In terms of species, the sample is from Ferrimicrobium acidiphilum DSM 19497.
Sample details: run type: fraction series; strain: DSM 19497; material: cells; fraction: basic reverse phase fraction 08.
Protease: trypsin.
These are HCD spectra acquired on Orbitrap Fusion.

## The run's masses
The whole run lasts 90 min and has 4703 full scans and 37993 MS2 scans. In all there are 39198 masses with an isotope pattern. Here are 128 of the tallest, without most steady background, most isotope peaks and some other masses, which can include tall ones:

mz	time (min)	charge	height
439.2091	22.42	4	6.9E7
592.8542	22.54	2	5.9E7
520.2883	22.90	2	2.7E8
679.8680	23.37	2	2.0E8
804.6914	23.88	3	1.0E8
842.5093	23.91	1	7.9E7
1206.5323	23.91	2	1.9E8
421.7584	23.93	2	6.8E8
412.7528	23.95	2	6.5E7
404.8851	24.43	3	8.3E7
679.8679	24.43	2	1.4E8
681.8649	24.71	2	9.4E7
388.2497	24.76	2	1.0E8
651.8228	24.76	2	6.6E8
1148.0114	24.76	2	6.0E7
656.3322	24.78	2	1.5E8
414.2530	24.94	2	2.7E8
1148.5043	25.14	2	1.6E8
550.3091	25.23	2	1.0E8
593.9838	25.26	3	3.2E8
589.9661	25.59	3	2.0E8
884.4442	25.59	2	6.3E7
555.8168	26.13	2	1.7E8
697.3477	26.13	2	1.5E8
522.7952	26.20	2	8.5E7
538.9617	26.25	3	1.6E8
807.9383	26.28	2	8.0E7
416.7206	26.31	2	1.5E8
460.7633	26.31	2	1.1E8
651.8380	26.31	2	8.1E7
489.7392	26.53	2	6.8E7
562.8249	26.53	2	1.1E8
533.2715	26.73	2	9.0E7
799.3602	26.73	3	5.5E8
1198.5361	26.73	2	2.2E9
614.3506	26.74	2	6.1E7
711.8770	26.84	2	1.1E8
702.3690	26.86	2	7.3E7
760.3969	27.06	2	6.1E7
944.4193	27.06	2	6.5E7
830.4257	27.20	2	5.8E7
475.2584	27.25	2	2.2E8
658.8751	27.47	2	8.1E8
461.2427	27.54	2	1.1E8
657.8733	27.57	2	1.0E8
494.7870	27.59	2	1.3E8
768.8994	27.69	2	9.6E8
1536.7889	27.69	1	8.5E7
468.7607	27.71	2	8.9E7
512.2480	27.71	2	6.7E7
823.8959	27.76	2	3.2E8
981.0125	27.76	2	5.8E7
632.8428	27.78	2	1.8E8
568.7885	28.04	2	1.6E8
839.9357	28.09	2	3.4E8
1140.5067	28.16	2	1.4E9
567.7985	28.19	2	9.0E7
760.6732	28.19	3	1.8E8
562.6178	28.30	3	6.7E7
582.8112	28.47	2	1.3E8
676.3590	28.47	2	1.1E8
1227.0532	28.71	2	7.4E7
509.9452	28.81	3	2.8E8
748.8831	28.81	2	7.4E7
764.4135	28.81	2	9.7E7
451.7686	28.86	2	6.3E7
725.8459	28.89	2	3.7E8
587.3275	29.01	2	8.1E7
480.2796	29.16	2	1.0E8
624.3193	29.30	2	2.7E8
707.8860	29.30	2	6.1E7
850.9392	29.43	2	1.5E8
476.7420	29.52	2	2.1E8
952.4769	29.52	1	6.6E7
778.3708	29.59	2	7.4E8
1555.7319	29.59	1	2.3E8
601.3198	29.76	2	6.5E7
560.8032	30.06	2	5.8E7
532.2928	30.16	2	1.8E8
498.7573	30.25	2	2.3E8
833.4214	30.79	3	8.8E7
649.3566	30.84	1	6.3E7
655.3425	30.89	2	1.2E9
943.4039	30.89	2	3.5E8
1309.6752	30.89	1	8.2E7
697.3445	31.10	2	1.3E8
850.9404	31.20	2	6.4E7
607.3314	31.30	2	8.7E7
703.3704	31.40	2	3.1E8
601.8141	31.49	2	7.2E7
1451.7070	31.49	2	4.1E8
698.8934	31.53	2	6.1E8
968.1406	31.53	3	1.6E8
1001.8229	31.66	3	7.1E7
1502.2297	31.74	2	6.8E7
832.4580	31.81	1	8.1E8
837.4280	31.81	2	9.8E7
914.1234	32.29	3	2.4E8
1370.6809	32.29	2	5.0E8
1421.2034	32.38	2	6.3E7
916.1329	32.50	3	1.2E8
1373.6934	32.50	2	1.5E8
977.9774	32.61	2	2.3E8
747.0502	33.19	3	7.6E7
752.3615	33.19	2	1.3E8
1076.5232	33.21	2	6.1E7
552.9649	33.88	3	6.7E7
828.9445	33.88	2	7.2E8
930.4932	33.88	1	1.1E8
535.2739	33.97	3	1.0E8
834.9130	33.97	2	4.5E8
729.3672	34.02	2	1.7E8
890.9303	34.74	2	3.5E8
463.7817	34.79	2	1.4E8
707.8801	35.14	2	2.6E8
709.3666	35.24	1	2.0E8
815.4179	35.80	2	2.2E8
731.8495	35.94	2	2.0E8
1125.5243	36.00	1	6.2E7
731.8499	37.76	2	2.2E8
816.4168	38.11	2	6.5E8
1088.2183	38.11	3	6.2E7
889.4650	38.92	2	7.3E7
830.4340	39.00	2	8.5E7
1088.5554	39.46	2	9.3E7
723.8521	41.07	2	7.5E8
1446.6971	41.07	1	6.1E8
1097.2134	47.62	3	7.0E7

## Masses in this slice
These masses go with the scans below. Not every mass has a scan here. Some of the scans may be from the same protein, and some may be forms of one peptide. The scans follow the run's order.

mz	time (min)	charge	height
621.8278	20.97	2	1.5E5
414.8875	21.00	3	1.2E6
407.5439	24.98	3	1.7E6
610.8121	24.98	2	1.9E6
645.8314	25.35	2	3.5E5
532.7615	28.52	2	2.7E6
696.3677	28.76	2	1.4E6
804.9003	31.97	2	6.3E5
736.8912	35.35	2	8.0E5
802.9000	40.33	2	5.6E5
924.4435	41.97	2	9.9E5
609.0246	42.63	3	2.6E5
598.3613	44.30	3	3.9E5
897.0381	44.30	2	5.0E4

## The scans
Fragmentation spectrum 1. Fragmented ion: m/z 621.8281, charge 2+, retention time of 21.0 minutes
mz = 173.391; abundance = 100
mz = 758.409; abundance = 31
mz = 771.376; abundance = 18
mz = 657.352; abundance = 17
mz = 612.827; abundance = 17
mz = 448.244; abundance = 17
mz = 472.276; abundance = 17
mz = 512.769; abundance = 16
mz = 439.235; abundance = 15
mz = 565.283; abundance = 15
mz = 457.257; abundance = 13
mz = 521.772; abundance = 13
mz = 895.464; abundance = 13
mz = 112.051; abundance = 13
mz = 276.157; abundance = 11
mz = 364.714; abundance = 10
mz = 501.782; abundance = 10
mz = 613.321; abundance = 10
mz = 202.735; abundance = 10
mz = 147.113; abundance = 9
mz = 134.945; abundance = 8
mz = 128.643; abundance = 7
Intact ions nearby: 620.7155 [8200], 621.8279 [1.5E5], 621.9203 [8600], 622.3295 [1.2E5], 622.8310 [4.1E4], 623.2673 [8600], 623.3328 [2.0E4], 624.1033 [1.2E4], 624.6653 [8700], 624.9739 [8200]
Putative peptide: ISFHTGQPVEK, probability 0.99
Protein: ATP-dependent Clp protease proteolytic subunit (clpP1, A0A0D8FVW7)
Ion assignments: 147.113 y1 | 276.157 y2 | 439.235 y8-H2O++ | 472.276 y4 | 512.769 y9-H2O++ | 521.772 y9++ | 565.283 y10++ | 612.827 precursor-H2O++ | 613.321 precursor-NH3++ | 657.352 y6 | 758.409 y7 | 771.376 b7 | 895.464 y8

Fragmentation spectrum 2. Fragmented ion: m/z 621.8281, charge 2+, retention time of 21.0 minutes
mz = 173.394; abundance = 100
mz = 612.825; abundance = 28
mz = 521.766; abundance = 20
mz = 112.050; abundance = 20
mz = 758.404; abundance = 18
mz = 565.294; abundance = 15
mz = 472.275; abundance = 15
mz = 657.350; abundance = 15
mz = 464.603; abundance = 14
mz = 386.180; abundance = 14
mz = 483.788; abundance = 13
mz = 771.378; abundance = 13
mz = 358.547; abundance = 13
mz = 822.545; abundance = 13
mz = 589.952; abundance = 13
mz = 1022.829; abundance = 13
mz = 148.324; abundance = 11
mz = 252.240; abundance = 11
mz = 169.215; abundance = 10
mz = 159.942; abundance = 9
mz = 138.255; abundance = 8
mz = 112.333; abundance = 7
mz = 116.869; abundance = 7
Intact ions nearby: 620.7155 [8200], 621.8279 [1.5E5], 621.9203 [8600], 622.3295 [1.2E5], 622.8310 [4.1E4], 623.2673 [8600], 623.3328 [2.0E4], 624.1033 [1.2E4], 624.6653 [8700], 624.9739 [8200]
The same precursor as scan 1 and at about the same time. Recurring here: scan 1's b7, y4, y6, y7 and y9++.
Putative peptide: ISFHTGQPVEK, probability 0.99
Protein: ATP-dependent Clp protease proteolytic subunit (clpP1, A0A0D8FVW7)
Ion assignments: 386.180 int FHT | 472.275 y4 | 521.766 y9++ | 612.825 precursor-H2O++ | 657.350 y6 | 758.404 y7 | 771.378 b7

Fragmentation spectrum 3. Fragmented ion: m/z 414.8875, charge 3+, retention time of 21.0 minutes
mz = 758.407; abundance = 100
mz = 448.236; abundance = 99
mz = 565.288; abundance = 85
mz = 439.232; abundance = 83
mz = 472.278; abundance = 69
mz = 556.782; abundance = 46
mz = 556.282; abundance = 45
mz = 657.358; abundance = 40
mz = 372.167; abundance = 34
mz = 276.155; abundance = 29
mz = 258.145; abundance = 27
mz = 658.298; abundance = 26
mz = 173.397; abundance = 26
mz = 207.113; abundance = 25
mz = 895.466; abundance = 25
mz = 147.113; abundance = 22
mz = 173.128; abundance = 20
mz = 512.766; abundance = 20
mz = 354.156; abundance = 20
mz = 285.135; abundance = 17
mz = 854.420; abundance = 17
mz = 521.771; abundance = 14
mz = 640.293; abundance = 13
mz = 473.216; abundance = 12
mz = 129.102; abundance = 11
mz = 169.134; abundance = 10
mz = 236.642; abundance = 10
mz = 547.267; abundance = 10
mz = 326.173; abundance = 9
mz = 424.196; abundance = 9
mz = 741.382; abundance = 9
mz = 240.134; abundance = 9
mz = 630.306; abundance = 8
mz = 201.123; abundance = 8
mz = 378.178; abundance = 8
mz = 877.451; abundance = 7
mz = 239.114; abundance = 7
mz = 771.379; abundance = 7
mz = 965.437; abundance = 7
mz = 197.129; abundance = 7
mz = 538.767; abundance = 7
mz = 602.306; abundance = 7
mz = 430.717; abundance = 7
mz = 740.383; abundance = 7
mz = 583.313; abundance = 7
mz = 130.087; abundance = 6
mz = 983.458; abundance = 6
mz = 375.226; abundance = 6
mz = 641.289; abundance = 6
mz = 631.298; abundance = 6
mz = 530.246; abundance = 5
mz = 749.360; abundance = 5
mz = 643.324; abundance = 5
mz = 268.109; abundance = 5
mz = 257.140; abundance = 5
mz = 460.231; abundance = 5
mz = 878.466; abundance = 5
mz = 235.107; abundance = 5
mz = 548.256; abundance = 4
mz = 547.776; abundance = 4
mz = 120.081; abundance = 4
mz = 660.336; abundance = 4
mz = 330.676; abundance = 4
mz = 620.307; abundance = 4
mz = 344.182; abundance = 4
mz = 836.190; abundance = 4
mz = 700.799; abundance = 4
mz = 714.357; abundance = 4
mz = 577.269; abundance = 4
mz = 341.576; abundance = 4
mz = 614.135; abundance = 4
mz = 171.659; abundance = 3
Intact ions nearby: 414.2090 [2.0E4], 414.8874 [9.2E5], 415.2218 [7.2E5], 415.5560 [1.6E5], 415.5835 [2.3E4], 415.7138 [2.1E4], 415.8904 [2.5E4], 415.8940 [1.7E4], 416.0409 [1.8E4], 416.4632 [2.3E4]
The same neutral mass as scan 1, at another charge and at about the same time. The peaks in common include that scan's y1, y2, y4, y6, y7, y8, y9++ and y10++.
Putative peptide: ISFHTGQPVEK, probability 0.99
Protein: ATP-dependent Clp protease proteolytic subunit (clpP1, A0A0D8FVW7)
Ion assignments: 120.081 immonium F | 129.102 y1-H2O | 130.087 y1-NH3 | 147.113 y1 | 169.134 int PV-CO | 173.128 a2 | 197.129 int PV | 201.123 b2 | 207.113 int SF-CO | 235.107 int SF | 236.642 y4++ | 239.114 int HT | 257.140 int FH-CO | 258.145 y2-H2O | 276.155 y2 | 285.135 int FH | 326.173 int PVE | 354.156 int SFH-H2O | 372.167 int SFH | 375.226 y3 | 424.196 int HTGQ | 439.232 y8-H2O++ | 448.236 y8++ | 472.278 y4 | 473.216 int SFHT | 512.766 y9-H2O++ | 521.771 y9++ | 556.282 y10-H2O++ | 556.782 y10-H2O++ isotope | 565.288 y10++ | 583.313 y5-NH3 | 643.324 b6 | 657.358 y6 | 741.382 y7-NH3 | 758.407 y7 | 771.379 b7 | 877.451 y8-H2O | 895.466 y8

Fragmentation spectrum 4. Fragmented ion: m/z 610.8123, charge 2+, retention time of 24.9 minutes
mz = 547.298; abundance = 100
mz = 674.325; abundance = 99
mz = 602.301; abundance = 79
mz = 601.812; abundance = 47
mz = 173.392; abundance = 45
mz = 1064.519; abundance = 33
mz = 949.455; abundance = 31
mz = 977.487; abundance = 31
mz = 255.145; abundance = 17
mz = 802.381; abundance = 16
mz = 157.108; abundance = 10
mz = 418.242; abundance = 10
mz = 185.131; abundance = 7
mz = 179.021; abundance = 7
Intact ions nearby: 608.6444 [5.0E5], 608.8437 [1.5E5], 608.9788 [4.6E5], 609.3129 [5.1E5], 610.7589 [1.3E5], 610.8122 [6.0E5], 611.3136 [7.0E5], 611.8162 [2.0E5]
Putative peptide: RSPAFDQFPR, probability 0.99
Protein: 1,4-dihydroxy-2-naphthoyl-CoA synthase (menB1, A0A0D8FU93)
Ion assignments: 157.108 y1-H2O | 255.145 y2-NH3 | 547.298 y4 | 601.812 precursor-H2O++ | 602.301 precursor-NH3++ | 674.325 b6 | 802.381 b7 | 949.455 b8 | 977.487 y8 | 1064.519 y9

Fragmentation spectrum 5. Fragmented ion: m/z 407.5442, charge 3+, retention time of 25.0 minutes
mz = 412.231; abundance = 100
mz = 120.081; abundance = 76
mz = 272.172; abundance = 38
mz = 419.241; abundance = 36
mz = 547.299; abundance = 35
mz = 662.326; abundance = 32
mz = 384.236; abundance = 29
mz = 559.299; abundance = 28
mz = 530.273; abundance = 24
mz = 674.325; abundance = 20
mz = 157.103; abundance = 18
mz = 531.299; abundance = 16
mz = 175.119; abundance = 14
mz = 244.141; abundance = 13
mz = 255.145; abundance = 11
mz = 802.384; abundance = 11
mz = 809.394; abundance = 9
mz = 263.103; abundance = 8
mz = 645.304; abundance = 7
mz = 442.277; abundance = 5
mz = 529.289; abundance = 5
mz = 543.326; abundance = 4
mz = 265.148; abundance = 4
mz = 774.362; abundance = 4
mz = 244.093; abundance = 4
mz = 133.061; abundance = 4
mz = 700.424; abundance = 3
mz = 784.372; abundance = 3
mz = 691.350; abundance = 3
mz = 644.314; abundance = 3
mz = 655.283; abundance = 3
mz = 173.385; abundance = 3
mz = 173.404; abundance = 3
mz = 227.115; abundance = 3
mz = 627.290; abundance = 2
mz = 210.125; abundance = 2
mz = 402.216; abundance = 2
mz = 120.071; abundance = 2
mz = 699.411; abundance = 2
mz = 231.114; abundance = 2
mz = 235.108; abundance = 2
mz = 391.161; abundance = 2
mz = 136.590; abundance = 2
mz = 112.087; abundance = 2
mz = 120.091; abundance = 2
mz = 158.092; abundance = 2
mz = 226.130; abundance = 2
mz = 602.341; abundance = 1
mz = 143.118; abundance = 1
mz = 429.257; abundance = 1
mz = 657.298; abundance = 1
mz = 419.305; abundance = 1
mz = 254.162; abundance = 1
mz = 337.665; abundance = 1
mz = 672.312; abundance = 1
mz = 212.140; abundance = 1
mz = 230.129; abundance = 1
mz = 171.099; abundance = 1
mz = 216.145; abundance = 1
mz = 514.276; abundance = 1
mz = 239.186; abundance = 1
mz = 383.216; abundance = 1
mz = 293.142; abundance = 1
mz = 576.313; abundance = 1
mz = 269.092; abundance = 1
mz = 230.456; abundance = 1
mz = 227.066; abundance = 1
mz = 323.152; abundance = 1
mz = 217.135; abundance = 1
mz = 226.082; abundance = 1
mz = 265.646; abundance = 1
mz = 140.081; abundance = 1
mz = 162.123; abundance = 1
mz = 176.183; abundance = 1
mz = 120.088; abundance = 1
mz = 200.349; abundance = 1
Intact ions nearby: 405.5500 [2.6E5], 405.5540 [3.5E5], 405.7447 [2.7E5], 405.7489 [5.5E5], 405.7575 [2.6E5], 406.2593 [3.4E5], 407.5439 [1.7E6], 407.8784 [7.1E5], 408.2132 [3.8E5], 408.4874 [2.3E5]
Same neutral mass as scan 4, in a different charge state and at about the same time. Recurring here: that scan's b6, b7 and y4.
Putative peptide: RSPAFDQFPR, probability 0.99
Protein: 1,4-dihydroxy-2-naphthoyl-CoA synthase (menB1, A0A0D8FU93)
Ion assignments: 112.087 immonium R-NH3 | 120.081 immonium F | 136.590 y2++ | 158.092 y1-NH3 | 171.099 b3++ | 175.119 y1 | 210.125 y3++ | 216.145 a2 | 226.130 b2-H2O | 227.115 b2-NH3 | 235.108 int FD-CO | 244.093 int DQ | 244.141 b2 | 254.162 y2-H2O | 255.145 y2-NH3 | 263.103 int FD | 272.172 y2 | 323.152 y5-NH3++ | 337.665 b6++ | 384.236 a4 | 391.161 int FDQ | 402.216 y3-NH3 | 412.231 b4 | 419.241 y3 | 529.289 y4-H2O | 530.273 y4-NH3 | 547.299 y4 | 559.299 b5 | 644.314 y5-H2O | 645.304 y5-NH3 | 657.298 b6-NH3 | 662.326 y5 | 674.325 b6 | 784.372 b7-H2O | 802.384 b7 | 809.394 y6

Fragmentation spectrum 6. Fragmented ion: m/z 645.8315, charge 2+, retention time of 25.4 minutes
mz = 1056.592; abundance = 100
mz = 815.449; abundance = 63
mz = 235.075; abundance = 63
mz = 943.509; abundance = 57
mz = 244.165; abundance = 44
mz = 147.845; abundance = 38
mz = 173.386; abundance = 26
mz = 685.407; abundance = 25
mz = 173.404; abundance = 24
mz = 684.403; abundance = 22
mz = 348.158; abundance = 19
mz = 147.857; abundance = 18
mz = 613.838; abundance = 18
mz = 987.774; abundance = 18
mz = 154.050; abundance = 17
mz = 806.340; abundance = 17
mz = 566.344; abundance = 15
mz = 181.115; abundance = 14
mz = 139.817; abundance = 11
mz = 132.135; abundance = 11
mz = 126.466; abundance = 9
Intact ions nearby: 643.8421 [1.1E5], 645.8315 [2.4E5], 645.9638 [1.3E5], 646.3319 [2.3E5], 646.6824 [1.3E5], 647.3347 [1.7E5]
Putative peptide: SM[Oxidation]LQMQAIQPK, probability 0.99
Protein: Membrane protein insertase YidC (yidC, A0A0D8FU09)
Ion assignments: 235.075 b2 | 244.165 y2 | 348.158 b3 | 684.403 y6 | 806.340 b7 | 815.449 y7 | 943.509 y8 | 1056.592 y9

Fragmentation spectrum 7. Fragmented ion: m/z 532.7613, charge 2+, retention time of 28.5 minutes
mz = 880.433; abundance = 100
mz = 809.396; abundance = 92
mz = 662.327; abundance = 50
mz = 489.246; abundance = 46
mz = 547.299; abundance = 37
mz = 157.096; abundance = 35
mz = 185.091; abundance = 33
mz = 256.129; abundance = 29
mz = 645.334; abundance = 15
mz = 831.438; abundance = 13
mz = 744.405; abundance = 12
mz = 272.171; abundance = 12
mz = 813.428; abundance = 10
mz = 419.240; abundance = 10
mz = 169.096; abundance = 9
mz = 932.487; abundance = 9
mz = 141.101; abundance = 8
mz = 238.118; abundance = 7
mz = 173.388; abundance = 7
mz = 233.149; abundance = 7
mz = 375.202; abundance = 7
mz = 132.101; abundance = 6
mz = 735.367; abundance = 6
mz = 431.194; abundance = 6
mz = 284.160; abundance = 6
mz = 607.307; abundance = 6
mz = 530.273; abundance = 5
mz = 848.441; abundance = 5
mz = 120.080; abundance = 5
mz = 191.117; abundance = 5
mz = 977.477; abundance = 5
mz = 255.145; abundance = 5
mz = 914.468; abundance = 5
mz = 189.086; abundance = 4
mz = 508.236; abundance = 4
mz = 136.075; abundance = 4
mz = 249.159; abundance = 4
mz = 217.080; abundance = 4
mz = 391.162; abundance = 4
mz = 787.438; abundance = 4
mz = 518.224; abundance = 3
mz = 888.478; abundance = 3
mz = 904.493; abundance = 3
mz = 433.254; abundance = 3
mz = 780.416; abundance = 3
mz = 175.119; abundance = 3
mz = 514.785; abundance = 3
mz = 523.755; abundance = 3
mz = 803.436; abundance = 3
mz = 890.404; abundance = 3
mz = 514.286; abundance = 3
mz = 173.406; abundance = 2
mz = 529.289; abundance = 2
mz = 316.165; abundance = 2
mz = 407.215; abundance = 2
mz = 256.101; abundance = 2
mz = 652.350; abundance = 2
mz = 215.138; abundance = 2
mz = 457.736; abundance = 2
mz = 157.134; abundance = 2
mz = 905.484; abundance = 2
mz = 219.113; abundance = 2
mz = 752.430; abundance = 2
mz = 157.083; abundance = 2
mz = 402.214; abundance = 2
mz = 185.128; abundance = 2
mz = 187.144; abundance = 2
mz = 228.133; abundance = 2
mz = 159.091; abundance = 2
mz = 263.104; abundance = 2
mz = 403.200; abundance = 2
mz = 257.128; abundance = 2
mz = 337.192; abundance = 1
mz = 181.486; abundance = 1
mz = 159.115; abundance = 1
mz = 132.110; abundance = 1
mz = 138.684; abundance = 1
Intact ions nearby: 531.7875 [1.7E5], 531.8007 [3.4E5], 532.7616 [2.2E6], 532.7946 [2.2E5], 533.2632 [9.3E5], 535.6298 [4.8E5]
Against scan 4, this peptide measures about 156.10 Da lighter. Recurring here: that scan's y4 and y8. Moved by the same mass: that scan's b6 to 518.224 (b5 here).
Putative peptide: SPAFDQFPR, probability 0.99
Protein: 1,4-dihydroxy-2-naphthoyl-CoA synthase (menB1, A0A0D8FU93)
Ion assignments: 120.080 immonium F | 141.101 int PA-CO | 157.096 a2 | 169.096 int PA | 175.119 y1 | 185.091 b2 | 191.117 int AF-CO | 219.113 int AF | 228.133 a3 | 238.118 b3-H2O | 255.145 y2-NH3 | 256.129 b3 | 263.104 int FD | 272.171 y2 | 316.165 int PAF | 375.202 a4 | 391.162 int FDQ | 402.214 y3-NH3 | 403.200 b4 | 419.240 y3 | 431.194 int PAFD | 489.246 y8++ | 518.224 b5 | 523.755 precursor-H2O++ | 529.289 y4-H2O | 530.273 y4-NH3 | 547.299 y4 | 662.327 y5 | 809.396 y6 | 880.433 y7 | 890.404 b8 | 977.477 y8

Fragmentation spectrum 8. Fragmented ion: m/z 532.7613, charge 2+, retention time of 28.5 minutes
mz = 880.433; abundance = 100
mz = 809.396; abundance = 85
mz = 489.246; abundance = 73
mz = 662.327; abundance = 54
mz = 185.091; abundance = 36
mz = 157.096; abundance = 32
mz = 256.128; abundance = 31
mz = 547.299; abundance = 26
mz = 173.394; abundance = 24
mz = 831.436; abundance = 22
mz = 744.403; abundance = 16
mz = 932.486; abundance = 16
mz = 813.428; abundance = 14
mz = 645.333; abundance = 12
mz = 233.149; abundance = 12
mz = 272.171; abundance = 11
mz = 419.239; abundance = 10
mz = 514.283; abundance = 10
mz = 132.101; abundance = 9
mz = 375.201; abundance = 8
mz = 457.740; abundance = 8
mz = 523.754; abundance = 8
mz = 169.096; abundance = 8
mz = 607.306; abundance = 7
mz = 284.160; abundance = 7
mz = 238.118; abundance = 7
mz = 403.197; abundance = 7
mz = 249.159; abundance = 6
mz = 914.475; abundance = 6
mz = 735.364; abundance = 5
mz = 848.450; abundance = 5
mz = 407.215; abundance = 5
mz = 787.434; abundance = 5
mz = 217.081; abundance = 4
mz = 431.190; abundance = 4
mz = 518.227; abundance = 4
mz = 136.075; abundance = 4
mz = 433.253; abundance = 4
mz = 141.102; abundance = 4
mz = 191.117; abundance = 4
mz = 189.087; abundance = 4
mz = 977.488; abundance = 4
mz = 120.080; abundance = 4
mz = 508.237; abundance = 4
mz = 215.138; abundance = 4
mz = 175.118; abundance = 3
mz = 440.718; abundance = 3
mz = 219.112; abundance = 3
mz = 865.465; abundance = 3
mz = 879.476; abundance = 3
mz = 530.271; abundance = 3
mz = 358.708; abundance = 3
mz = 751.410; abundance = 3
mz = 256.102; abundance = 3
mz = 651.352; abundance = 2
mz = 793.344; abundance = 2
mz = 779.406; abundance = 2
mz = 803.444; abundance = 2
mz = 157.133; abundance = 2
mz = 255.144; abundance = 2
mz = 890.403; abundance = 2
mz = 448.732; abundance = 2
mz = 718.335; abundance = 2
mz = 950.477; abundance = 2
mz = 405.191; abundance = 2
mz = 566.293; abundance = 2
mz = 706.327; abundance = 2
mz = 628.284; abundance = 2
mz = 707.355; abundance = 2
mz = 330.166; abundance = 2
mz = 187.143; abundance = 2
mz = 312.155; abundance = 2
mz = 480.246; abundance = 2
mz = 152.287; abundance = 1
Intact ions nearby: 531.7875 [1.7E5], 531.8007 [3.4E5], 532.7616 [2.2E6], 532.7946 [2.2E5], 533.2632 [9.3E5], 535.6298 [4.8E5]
Same precursor as scan 7 and at about the same time. Shared peaks include scan 7's y2, y3, y4, y5, y6, y7, y8 and y8++.
Putative peptide: SPAFDQFPR, probability 0.99
Protein: 1,4-dihydroxy-2-naphthoyl-CoA synthase (menB1, A0A0D8FU93)
Ion assignments: 120.080 immonium F | 141.102 int PA-CO | 157.096 a2 | 169.096 int PA | 175.118 y1 | 185.091 b2 | 191.117 int AF-CO | 219.112 int AF | 238.118 b3-H2O | 255.144 y2-NH3 | 256.128 b3 | 272.171 y2 | 375.201 a4 | 403.197 b4 | 419.239 y3 | 431.190 int PAFD | 440.718 y7++ | 480.246 y8-H2O++ | 489.246 y8++ | 518.227 b5 | 523.754 precursor-H2O++ | 530.271 y4-NH3 | 547.299 y4 | 628.284 b6-H2O | 662.327 y5 | 793.344 b7 | 809.396 y6 | 880.433 y7 | 890.403 b8 | 977.488 y8

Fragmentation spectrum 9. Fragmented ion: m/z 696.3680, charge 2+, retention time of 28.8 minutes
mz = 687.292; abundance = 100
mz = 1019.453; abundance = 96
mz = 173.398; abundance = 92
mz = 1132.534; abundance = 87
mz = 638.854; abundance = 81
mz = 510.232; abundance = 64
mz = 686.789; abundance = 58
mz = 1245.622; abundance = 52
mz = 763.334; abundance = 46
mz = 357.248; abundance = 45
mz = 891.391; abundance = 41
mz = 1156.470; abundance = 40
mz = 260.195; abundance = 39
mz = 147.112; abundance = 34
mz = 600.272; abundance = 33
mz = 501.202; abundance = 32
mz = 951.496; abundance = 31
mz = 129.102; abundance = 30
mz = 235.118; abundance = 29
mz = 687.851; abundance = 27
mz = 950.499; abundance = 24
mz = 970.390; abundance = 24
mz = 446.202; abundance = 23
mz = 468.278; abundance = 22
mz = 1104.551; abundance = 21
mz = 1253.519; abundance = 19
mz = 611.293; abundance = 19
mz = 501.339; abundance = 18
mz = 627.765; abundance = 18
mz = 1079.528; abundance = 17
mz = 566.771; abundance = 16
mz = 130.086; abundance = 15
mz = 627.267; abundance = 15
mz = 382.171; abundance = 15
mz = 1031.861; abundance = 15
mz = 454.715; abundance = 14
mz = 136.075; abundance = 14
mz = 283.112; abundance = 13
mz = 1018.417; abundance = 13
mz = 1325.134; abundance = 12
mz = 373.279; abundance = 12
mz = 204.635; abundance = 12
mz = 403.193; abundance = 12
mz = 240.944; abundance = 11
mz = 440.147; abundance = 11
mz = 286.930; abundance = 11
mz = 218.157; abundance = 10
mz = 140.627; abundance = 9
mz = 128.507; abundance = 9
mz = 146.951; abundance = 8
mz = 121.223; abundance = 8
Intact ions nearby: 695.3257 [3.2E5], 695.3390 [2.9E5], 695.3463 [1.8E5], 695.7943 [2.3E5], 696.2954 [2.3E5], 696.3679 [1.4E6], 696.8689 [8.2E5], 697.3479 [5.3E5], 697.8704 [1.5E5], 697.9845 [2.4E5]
Putative peptide: DRGGDVYQQLLK, probability 0.99
Protein: ATP-dependent Clp protease proteolytic subunit (clpP1, A0A0D8FVW7)
Ion assignments: 129.102 y1-H2O | 130.086 y1-NH3 | 136.075 immonium Y | 147.112 y1 | 260.195 y2 | 373.279 y3 | 382.171 b7++ | 446.202 b8++ | 501.202 b5 | 501.339 y4 | 510.232 b9++ | 566.771 b10++ | 600.272 b6 | 638.854 y11++ | 687.851 precursor-NH3++ | 763.334 b7 | 891.391 b8 | 1019.453 b9 | 1132.534 b10 | 1245.622 b11

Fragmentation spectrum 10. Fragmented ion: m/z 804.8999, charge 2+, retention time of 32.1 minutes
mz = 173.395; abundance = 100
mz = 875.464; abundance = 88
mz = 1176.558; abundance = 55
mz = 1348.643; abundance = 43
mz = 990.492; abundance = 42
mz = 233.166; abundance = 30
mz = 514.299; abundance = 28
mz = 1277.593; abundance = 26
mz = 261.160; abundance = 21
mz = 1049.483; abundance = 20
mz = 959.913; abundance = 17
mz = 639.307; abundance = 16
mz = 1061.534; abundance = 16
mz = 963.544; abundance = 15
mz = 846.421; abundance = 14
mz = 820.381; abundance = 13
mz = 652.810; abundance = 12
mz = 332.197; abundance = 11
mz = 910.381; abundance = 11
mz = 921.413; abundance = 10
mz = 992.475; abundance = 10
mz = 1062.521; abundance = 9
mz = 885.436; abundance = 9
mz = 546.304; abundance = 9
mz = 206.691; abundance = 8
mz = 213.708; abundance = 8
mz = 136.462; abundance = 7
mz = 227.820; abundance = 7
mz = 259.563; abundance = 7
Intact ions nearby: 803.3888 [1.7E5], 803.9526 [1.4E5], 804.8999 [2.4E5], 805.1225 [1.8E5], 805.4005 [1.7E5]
Putative peptide: FIATN[Deamidated]ADPTYPLER, probability 0.98
Protein: Putative hydrolase YutF (yutF, A0A0D8FXI2)
Ion assignments: 233.166 a2 | 261.160 b2 | 332.197 b3 | 514.299 y4 | 639.307 y11++ | 875.464 y7 | 990.492 y8 | 1061.534 y9 | 1176.558 y10 | 1277.593 y11 | 1348.643 y12

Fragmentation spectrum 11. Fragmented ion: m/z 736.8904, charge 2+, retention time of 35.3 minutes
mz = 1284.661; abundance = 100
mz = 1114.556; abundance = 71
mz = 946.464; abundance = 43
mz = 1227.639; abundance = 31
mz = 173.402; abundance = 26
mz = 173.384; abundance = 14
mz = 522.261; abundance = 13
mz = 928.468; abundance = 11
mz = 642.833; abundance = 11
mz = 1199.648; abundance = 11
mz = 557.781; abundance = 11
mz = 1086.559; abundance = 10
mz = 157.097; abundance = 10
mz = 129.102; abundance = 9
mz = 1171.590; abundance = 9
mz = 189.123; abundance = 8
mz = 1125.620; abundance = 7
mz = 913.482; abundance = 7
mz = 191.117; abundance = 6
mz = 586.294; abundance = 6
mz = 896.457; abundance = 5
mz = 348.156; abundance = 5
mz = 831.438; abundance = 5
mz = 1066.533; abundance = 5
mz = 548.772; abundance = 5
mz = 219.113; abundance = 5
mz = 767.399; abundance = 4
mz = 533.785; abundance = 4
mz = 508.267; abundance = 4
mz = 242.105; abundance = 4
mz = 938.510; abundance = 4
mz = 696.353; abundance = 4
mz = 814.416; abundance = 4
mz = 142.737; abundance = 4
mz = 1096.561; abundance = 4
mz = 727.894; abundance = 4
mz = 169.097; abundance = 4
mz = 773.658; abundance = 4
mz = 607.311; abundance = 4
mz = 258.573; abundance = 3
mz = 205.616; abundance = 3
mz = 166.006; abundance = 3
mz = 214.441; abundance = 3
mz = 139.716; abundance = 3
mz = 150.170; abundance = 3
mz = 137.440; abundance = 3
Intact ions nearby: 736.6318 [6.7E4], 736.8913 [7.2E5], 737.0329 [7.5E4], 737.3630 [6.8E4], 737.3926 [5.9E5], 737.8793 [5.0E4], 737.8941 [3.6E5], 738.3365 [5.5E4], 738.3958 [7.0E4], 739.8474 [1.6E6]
Putative peptide: AFEIVRDDPALGVA, probability 0.99
Protein: 1,4-dihydroxy-2-naphthoyl-CoA synthase (menB1, A0A0D8FU93)
Ion assignments: 129.102 int GV-CO | 157.097 int GV | 169.097 int PA | 189.123 y2 | 191.117 a2 | 219.113 b2 | 348.156 b3 | 522.261 b9++ | 548.772 b10-H2O++ | 557.781 b10++ | 642.833 b12++ | 814.416 b7-NH3 | 831.438 b7 | 896.457 y9-NH3 | 913.482 y9 | 946.464 b8 | 1086.559 a10 | 1114.556 b10 | 1125.620 y11 | 1199.648 a11 | 1227.639 b11 | 1284.661 b12

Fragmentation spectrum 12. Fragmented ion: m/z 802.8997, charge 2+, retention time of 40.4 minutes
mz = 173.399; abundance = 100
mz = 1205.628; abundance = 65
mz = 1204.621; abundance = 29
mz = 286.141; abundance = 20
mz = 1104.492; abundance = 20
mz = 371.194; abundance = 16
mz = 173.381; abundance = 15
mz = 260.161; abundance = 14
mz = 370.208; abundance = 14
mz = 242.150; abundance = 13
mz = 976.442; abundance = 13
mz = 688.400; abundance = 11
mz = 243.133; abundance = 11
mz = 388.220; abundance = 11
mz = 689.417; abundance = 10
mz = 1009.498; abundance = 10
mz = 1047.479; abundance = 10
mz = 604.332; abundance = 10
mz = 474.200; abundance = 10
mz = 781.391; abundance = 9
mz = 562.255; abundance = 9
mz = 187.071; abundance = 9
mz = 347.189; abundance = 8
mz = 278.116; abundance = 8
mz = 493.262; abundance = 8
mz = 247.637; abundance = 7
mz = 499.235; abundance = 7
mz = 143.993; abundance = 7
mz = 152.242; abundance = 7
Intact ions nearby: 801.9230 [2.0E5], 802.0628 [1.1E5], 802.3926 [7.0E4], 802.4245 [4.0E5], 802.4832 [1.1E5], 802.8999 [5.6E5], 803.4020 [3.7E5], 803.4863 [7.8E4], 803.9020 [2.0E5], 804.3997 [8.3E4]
Putative peptide: ASFNAADEGLAGIQQL, probability 0.90
Protein: 1,4-dihydroxy-2-naphthoyl-CoA synthase (menB1, A0A0D8FU93)
Ion assignments: 242.150 y2-H2O | 243.133 y2-NH3 | 260.161 y2 | 370.208 y3-H2O | 371.194 y3-NH3 | 388.220 y3 | 474.200 b5-NH3 | 562.255 b6 | 976.442 b10 | 1047.479 b11 | 1104.492 b12

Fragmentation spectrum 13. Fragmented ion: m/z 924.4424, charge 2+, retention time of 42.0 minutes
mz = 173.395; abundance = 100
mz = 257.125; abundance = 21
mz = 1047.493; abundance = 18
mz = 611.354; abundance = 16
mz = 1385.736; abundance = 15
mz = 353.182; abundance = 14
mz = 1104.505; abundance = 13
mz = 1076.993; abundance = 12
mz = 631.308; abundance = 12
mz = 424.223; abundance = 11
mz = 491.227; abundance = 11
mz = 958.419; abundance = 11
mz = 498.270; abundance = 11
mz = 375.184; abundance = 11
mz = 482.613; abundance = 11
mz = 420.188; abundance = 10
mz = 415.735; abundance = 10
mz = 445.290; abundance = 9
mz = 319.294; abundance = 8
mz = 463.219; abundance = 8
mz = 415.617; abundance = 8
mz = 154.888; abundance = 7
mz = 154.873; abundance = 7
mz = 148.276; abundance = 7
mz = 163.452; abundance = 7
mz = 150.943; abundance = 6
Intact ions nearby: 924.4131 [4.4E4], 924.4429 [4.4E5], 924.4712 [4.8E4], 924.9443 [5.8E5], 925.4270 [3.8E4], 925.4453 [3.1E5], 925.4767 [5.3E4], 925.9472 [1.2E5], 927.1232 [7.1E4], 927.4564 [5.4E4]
Compared with scan 12, the neutral mass is about 243.09 Da heavier. The peaks in common include scan 12's b11 and b12. Moved by the same mass: scan 12's y3 to 631.308 (y6 here).
Putative peptide: ASFNAADEGLAGIQQLAGD, probability 0.90
Protein: 1,4-dihydroxy-2-naphthoyl-CoA synthase (menB1, A0A0D8FU93)
Ion assignments: 257.125 int NAA | 375.184 y4 | 420.188 b4 | 491.227 b5 | 631.308 y6 | 958.419 b10-H2O | 1047.493 b11 | 1104.505 b12

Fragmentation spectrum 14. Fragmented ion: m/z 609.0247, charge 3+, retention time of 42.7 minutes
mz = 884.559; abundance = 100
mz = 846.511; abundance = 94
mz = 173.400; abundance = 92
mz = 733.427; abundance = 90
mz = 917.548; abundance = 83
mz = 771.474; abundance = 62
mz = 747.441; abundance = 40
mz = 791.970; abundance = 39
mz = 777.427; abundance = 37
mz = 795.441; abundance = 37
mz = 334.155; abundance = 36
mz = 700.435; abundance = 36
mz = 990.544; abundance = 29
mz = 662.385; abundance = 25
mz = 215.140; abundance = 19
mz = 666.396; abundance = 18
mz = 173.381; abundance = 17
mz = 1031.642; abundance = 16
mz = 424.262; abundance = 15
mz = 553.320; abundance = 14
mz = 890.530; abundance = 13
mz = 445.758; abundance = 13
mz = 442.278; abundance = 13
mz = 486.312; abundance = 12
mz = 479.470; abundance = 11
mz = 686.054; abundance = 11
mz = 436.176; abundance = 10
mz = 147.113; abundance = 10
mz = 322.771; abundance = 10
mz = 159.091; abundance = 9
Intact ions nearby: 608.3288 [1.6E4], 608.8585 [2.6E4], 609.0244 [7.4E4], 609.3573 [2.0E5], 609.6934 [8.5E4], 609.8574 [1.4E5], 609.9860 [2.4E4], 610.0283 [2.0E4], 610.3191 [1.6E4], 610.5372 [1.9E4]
Putative peptide: ELGAKPAQIALAW[Dioxidation]LLAK, probability 0.35; or something unlisted, probability 0.65
Protein: Putative oxidoreductase YdbC (ydbC1, A0A0D8FVS5), if the peptide is right
Ion assignments: 147.113 y1 | 159.091 immonium W | 215.140 a2 | 445.758 b9-H2O++ | 662.385 y5 | 733.427 y6 | 777.427 b8-H2O | 791.970 y15++ | 795.441 b8 | 846.511 y7 | 917.548 y8

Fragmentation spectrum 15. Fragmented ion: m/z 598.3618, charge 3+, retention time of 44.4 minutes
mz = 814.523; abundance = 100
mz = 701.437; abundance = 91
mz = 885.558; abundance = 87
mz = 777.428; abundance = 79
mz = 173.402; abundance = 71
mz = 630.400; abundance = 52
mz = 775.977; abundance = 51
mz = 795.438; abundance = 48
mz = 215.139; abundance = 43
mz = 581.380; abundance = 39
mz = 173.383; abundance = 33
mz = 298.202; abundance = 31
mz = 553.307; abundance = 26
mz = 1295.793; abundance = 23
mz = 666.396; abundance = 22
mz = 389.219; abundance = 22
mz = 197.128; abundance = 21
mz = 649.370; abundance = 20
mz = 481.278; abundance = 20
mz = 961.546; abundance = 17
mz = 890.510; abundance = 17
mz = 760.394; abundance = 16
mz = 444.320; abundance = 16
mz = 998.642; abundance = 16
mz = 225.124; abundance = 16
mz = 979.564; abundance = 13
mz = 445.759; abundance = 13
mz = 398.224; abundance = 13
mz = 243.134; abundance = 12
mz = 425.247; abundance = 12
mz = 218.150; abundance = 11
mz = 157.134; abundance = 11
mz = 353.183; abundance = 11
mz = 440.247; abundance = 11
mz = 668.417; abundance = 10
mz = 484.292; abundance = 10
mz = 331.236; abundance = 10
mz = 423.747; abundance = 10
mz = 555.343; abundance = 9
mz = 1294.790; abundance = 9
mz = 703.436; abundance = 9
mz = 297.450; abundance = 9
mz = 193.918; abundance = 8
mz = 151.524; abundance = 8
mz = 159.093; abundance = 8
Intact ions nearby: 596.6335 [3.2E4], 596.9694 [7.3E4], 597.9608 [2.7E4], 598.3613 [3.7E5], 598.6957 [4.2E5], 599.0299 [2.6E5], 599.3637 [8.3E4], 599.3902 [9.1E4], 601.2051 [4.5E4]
Putative peptide: ELGAKPAQIALAWLLAK, probability 0.99
Protein: Putative oxidoreductase YdbC (ydbC1, A0A0D8FVS5)
Ion assignments: 159.093 immonium W | 215.139 a2 | 218.150 y2 | 225.124 b2-H2O | 243.134 b2 | 331.236 y3 | 353.183 b4-H2O | 389.219 b8-H2O++ | 398.224 b8++ | 444.320 y4 | 445.759 b9-H2O++ | 481.278 b5-H2O | 484.292 int LAWL | 555.343 y10-NH3++ | 630.400 y5 | 649.370 b7-H2O | 701.437 y6 | 703.436 y13-NH3++ | 775.977 y15++ | 777.428 b8-H2O | 795.438 b8 | 814.523 y7 | 885.558 y8 | 890.510 b9-H2O | 961.546 b10-H2O | 979.564 b10 | 998.642 y9 | 1294.790 y12

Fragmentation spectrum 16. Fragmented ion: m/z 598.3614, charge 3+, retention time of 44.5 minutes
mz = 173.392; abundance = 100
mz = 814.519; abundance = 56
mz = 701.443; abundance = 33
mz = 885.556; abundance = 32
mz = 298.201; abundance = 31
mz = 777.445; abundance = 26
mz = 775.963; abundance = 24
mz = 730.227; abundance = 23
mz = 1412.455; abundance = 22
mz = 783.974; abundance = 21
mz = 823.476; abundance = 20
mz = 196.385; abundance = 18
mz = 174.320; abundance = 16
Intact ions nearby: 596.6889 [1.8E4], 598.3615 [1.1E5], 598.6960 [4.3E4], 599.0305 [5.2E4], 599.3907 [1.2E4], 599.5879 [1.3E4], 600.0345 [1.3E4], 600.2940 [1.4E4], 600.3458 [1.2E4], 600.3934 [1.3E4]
The same precursor as scan 15 and at about the same time. The peaks in common include scan 15's y6, y7, y8 and y15++.
Putative peptide: ELGAKPAQIALAWLLAK, probability 0.90
Protein: Putative oxidoreductase YdbC (ydbC1, A0A0D8FVS5)
Ion assignments: 701.443 y6 | 775.963 y15++ | 814.519 y7 | 885.556 y8

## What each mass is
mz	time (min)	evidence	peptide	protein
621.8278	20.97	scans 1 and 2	ISFHTGQPVEK	clpP1
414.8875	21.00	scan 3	ISFHTGQPVEK	clpP1
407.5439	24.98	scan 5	RSPAFDQFPR	menB1
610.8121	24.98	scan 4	RSPAFDQFPR	menB1
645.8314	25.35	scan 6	SM[Oxidation]LQMQAIQPK	yidC
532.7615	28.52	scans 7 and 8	SPAFDQFPR	menB1
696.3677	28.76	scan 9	DRGGDVYQQLLK	clpP1
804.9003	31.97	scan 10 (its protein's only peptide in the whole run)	FIATN[Deamidated]ADPTYPLER	yutF (rests on one peptide)
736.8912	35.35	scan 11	AFEIVRDDPALGVA	menB1
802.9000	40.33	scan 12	ASFNAADEGLAGIQQL	menB1
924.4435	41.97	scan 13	ASFNAADEGLAGIQQLAGD	menB1
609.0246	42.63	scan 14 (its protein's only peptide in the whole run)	ELGAKPAQIALAW[Dioxidation]LLAK (only a guess)	ydbC1, if the peptide is right (rests on one peptide)
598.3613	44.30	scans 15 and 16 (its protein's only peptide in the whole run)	ELGAKPAQIALAWLLAK	ydbC1 (rests on one peptide)
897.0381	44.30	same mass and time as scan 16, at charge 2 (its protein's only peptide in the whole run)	ELGAKPAQIALAWLLAK	ydbC1 (rests on one peptide)

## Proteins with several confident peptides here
- Scans 1, 2, 3 and 9: 2 peptides of ATP-dependent Clp protease proteolytic subunit (clpP1, A0A0D8FVW7). These scans cover residues 32-43 and 171-181 of its 221 residues.
- Scans 4, 5, 7, 8, 11, 12 and 13: 5 peptides of 1,4-dihydroxy-2-naphthoyl-CoA synthase (menB1, A0A0D8FU93). These scans cover residues 48-61, 227-245 and 267-276 of its 278 residues.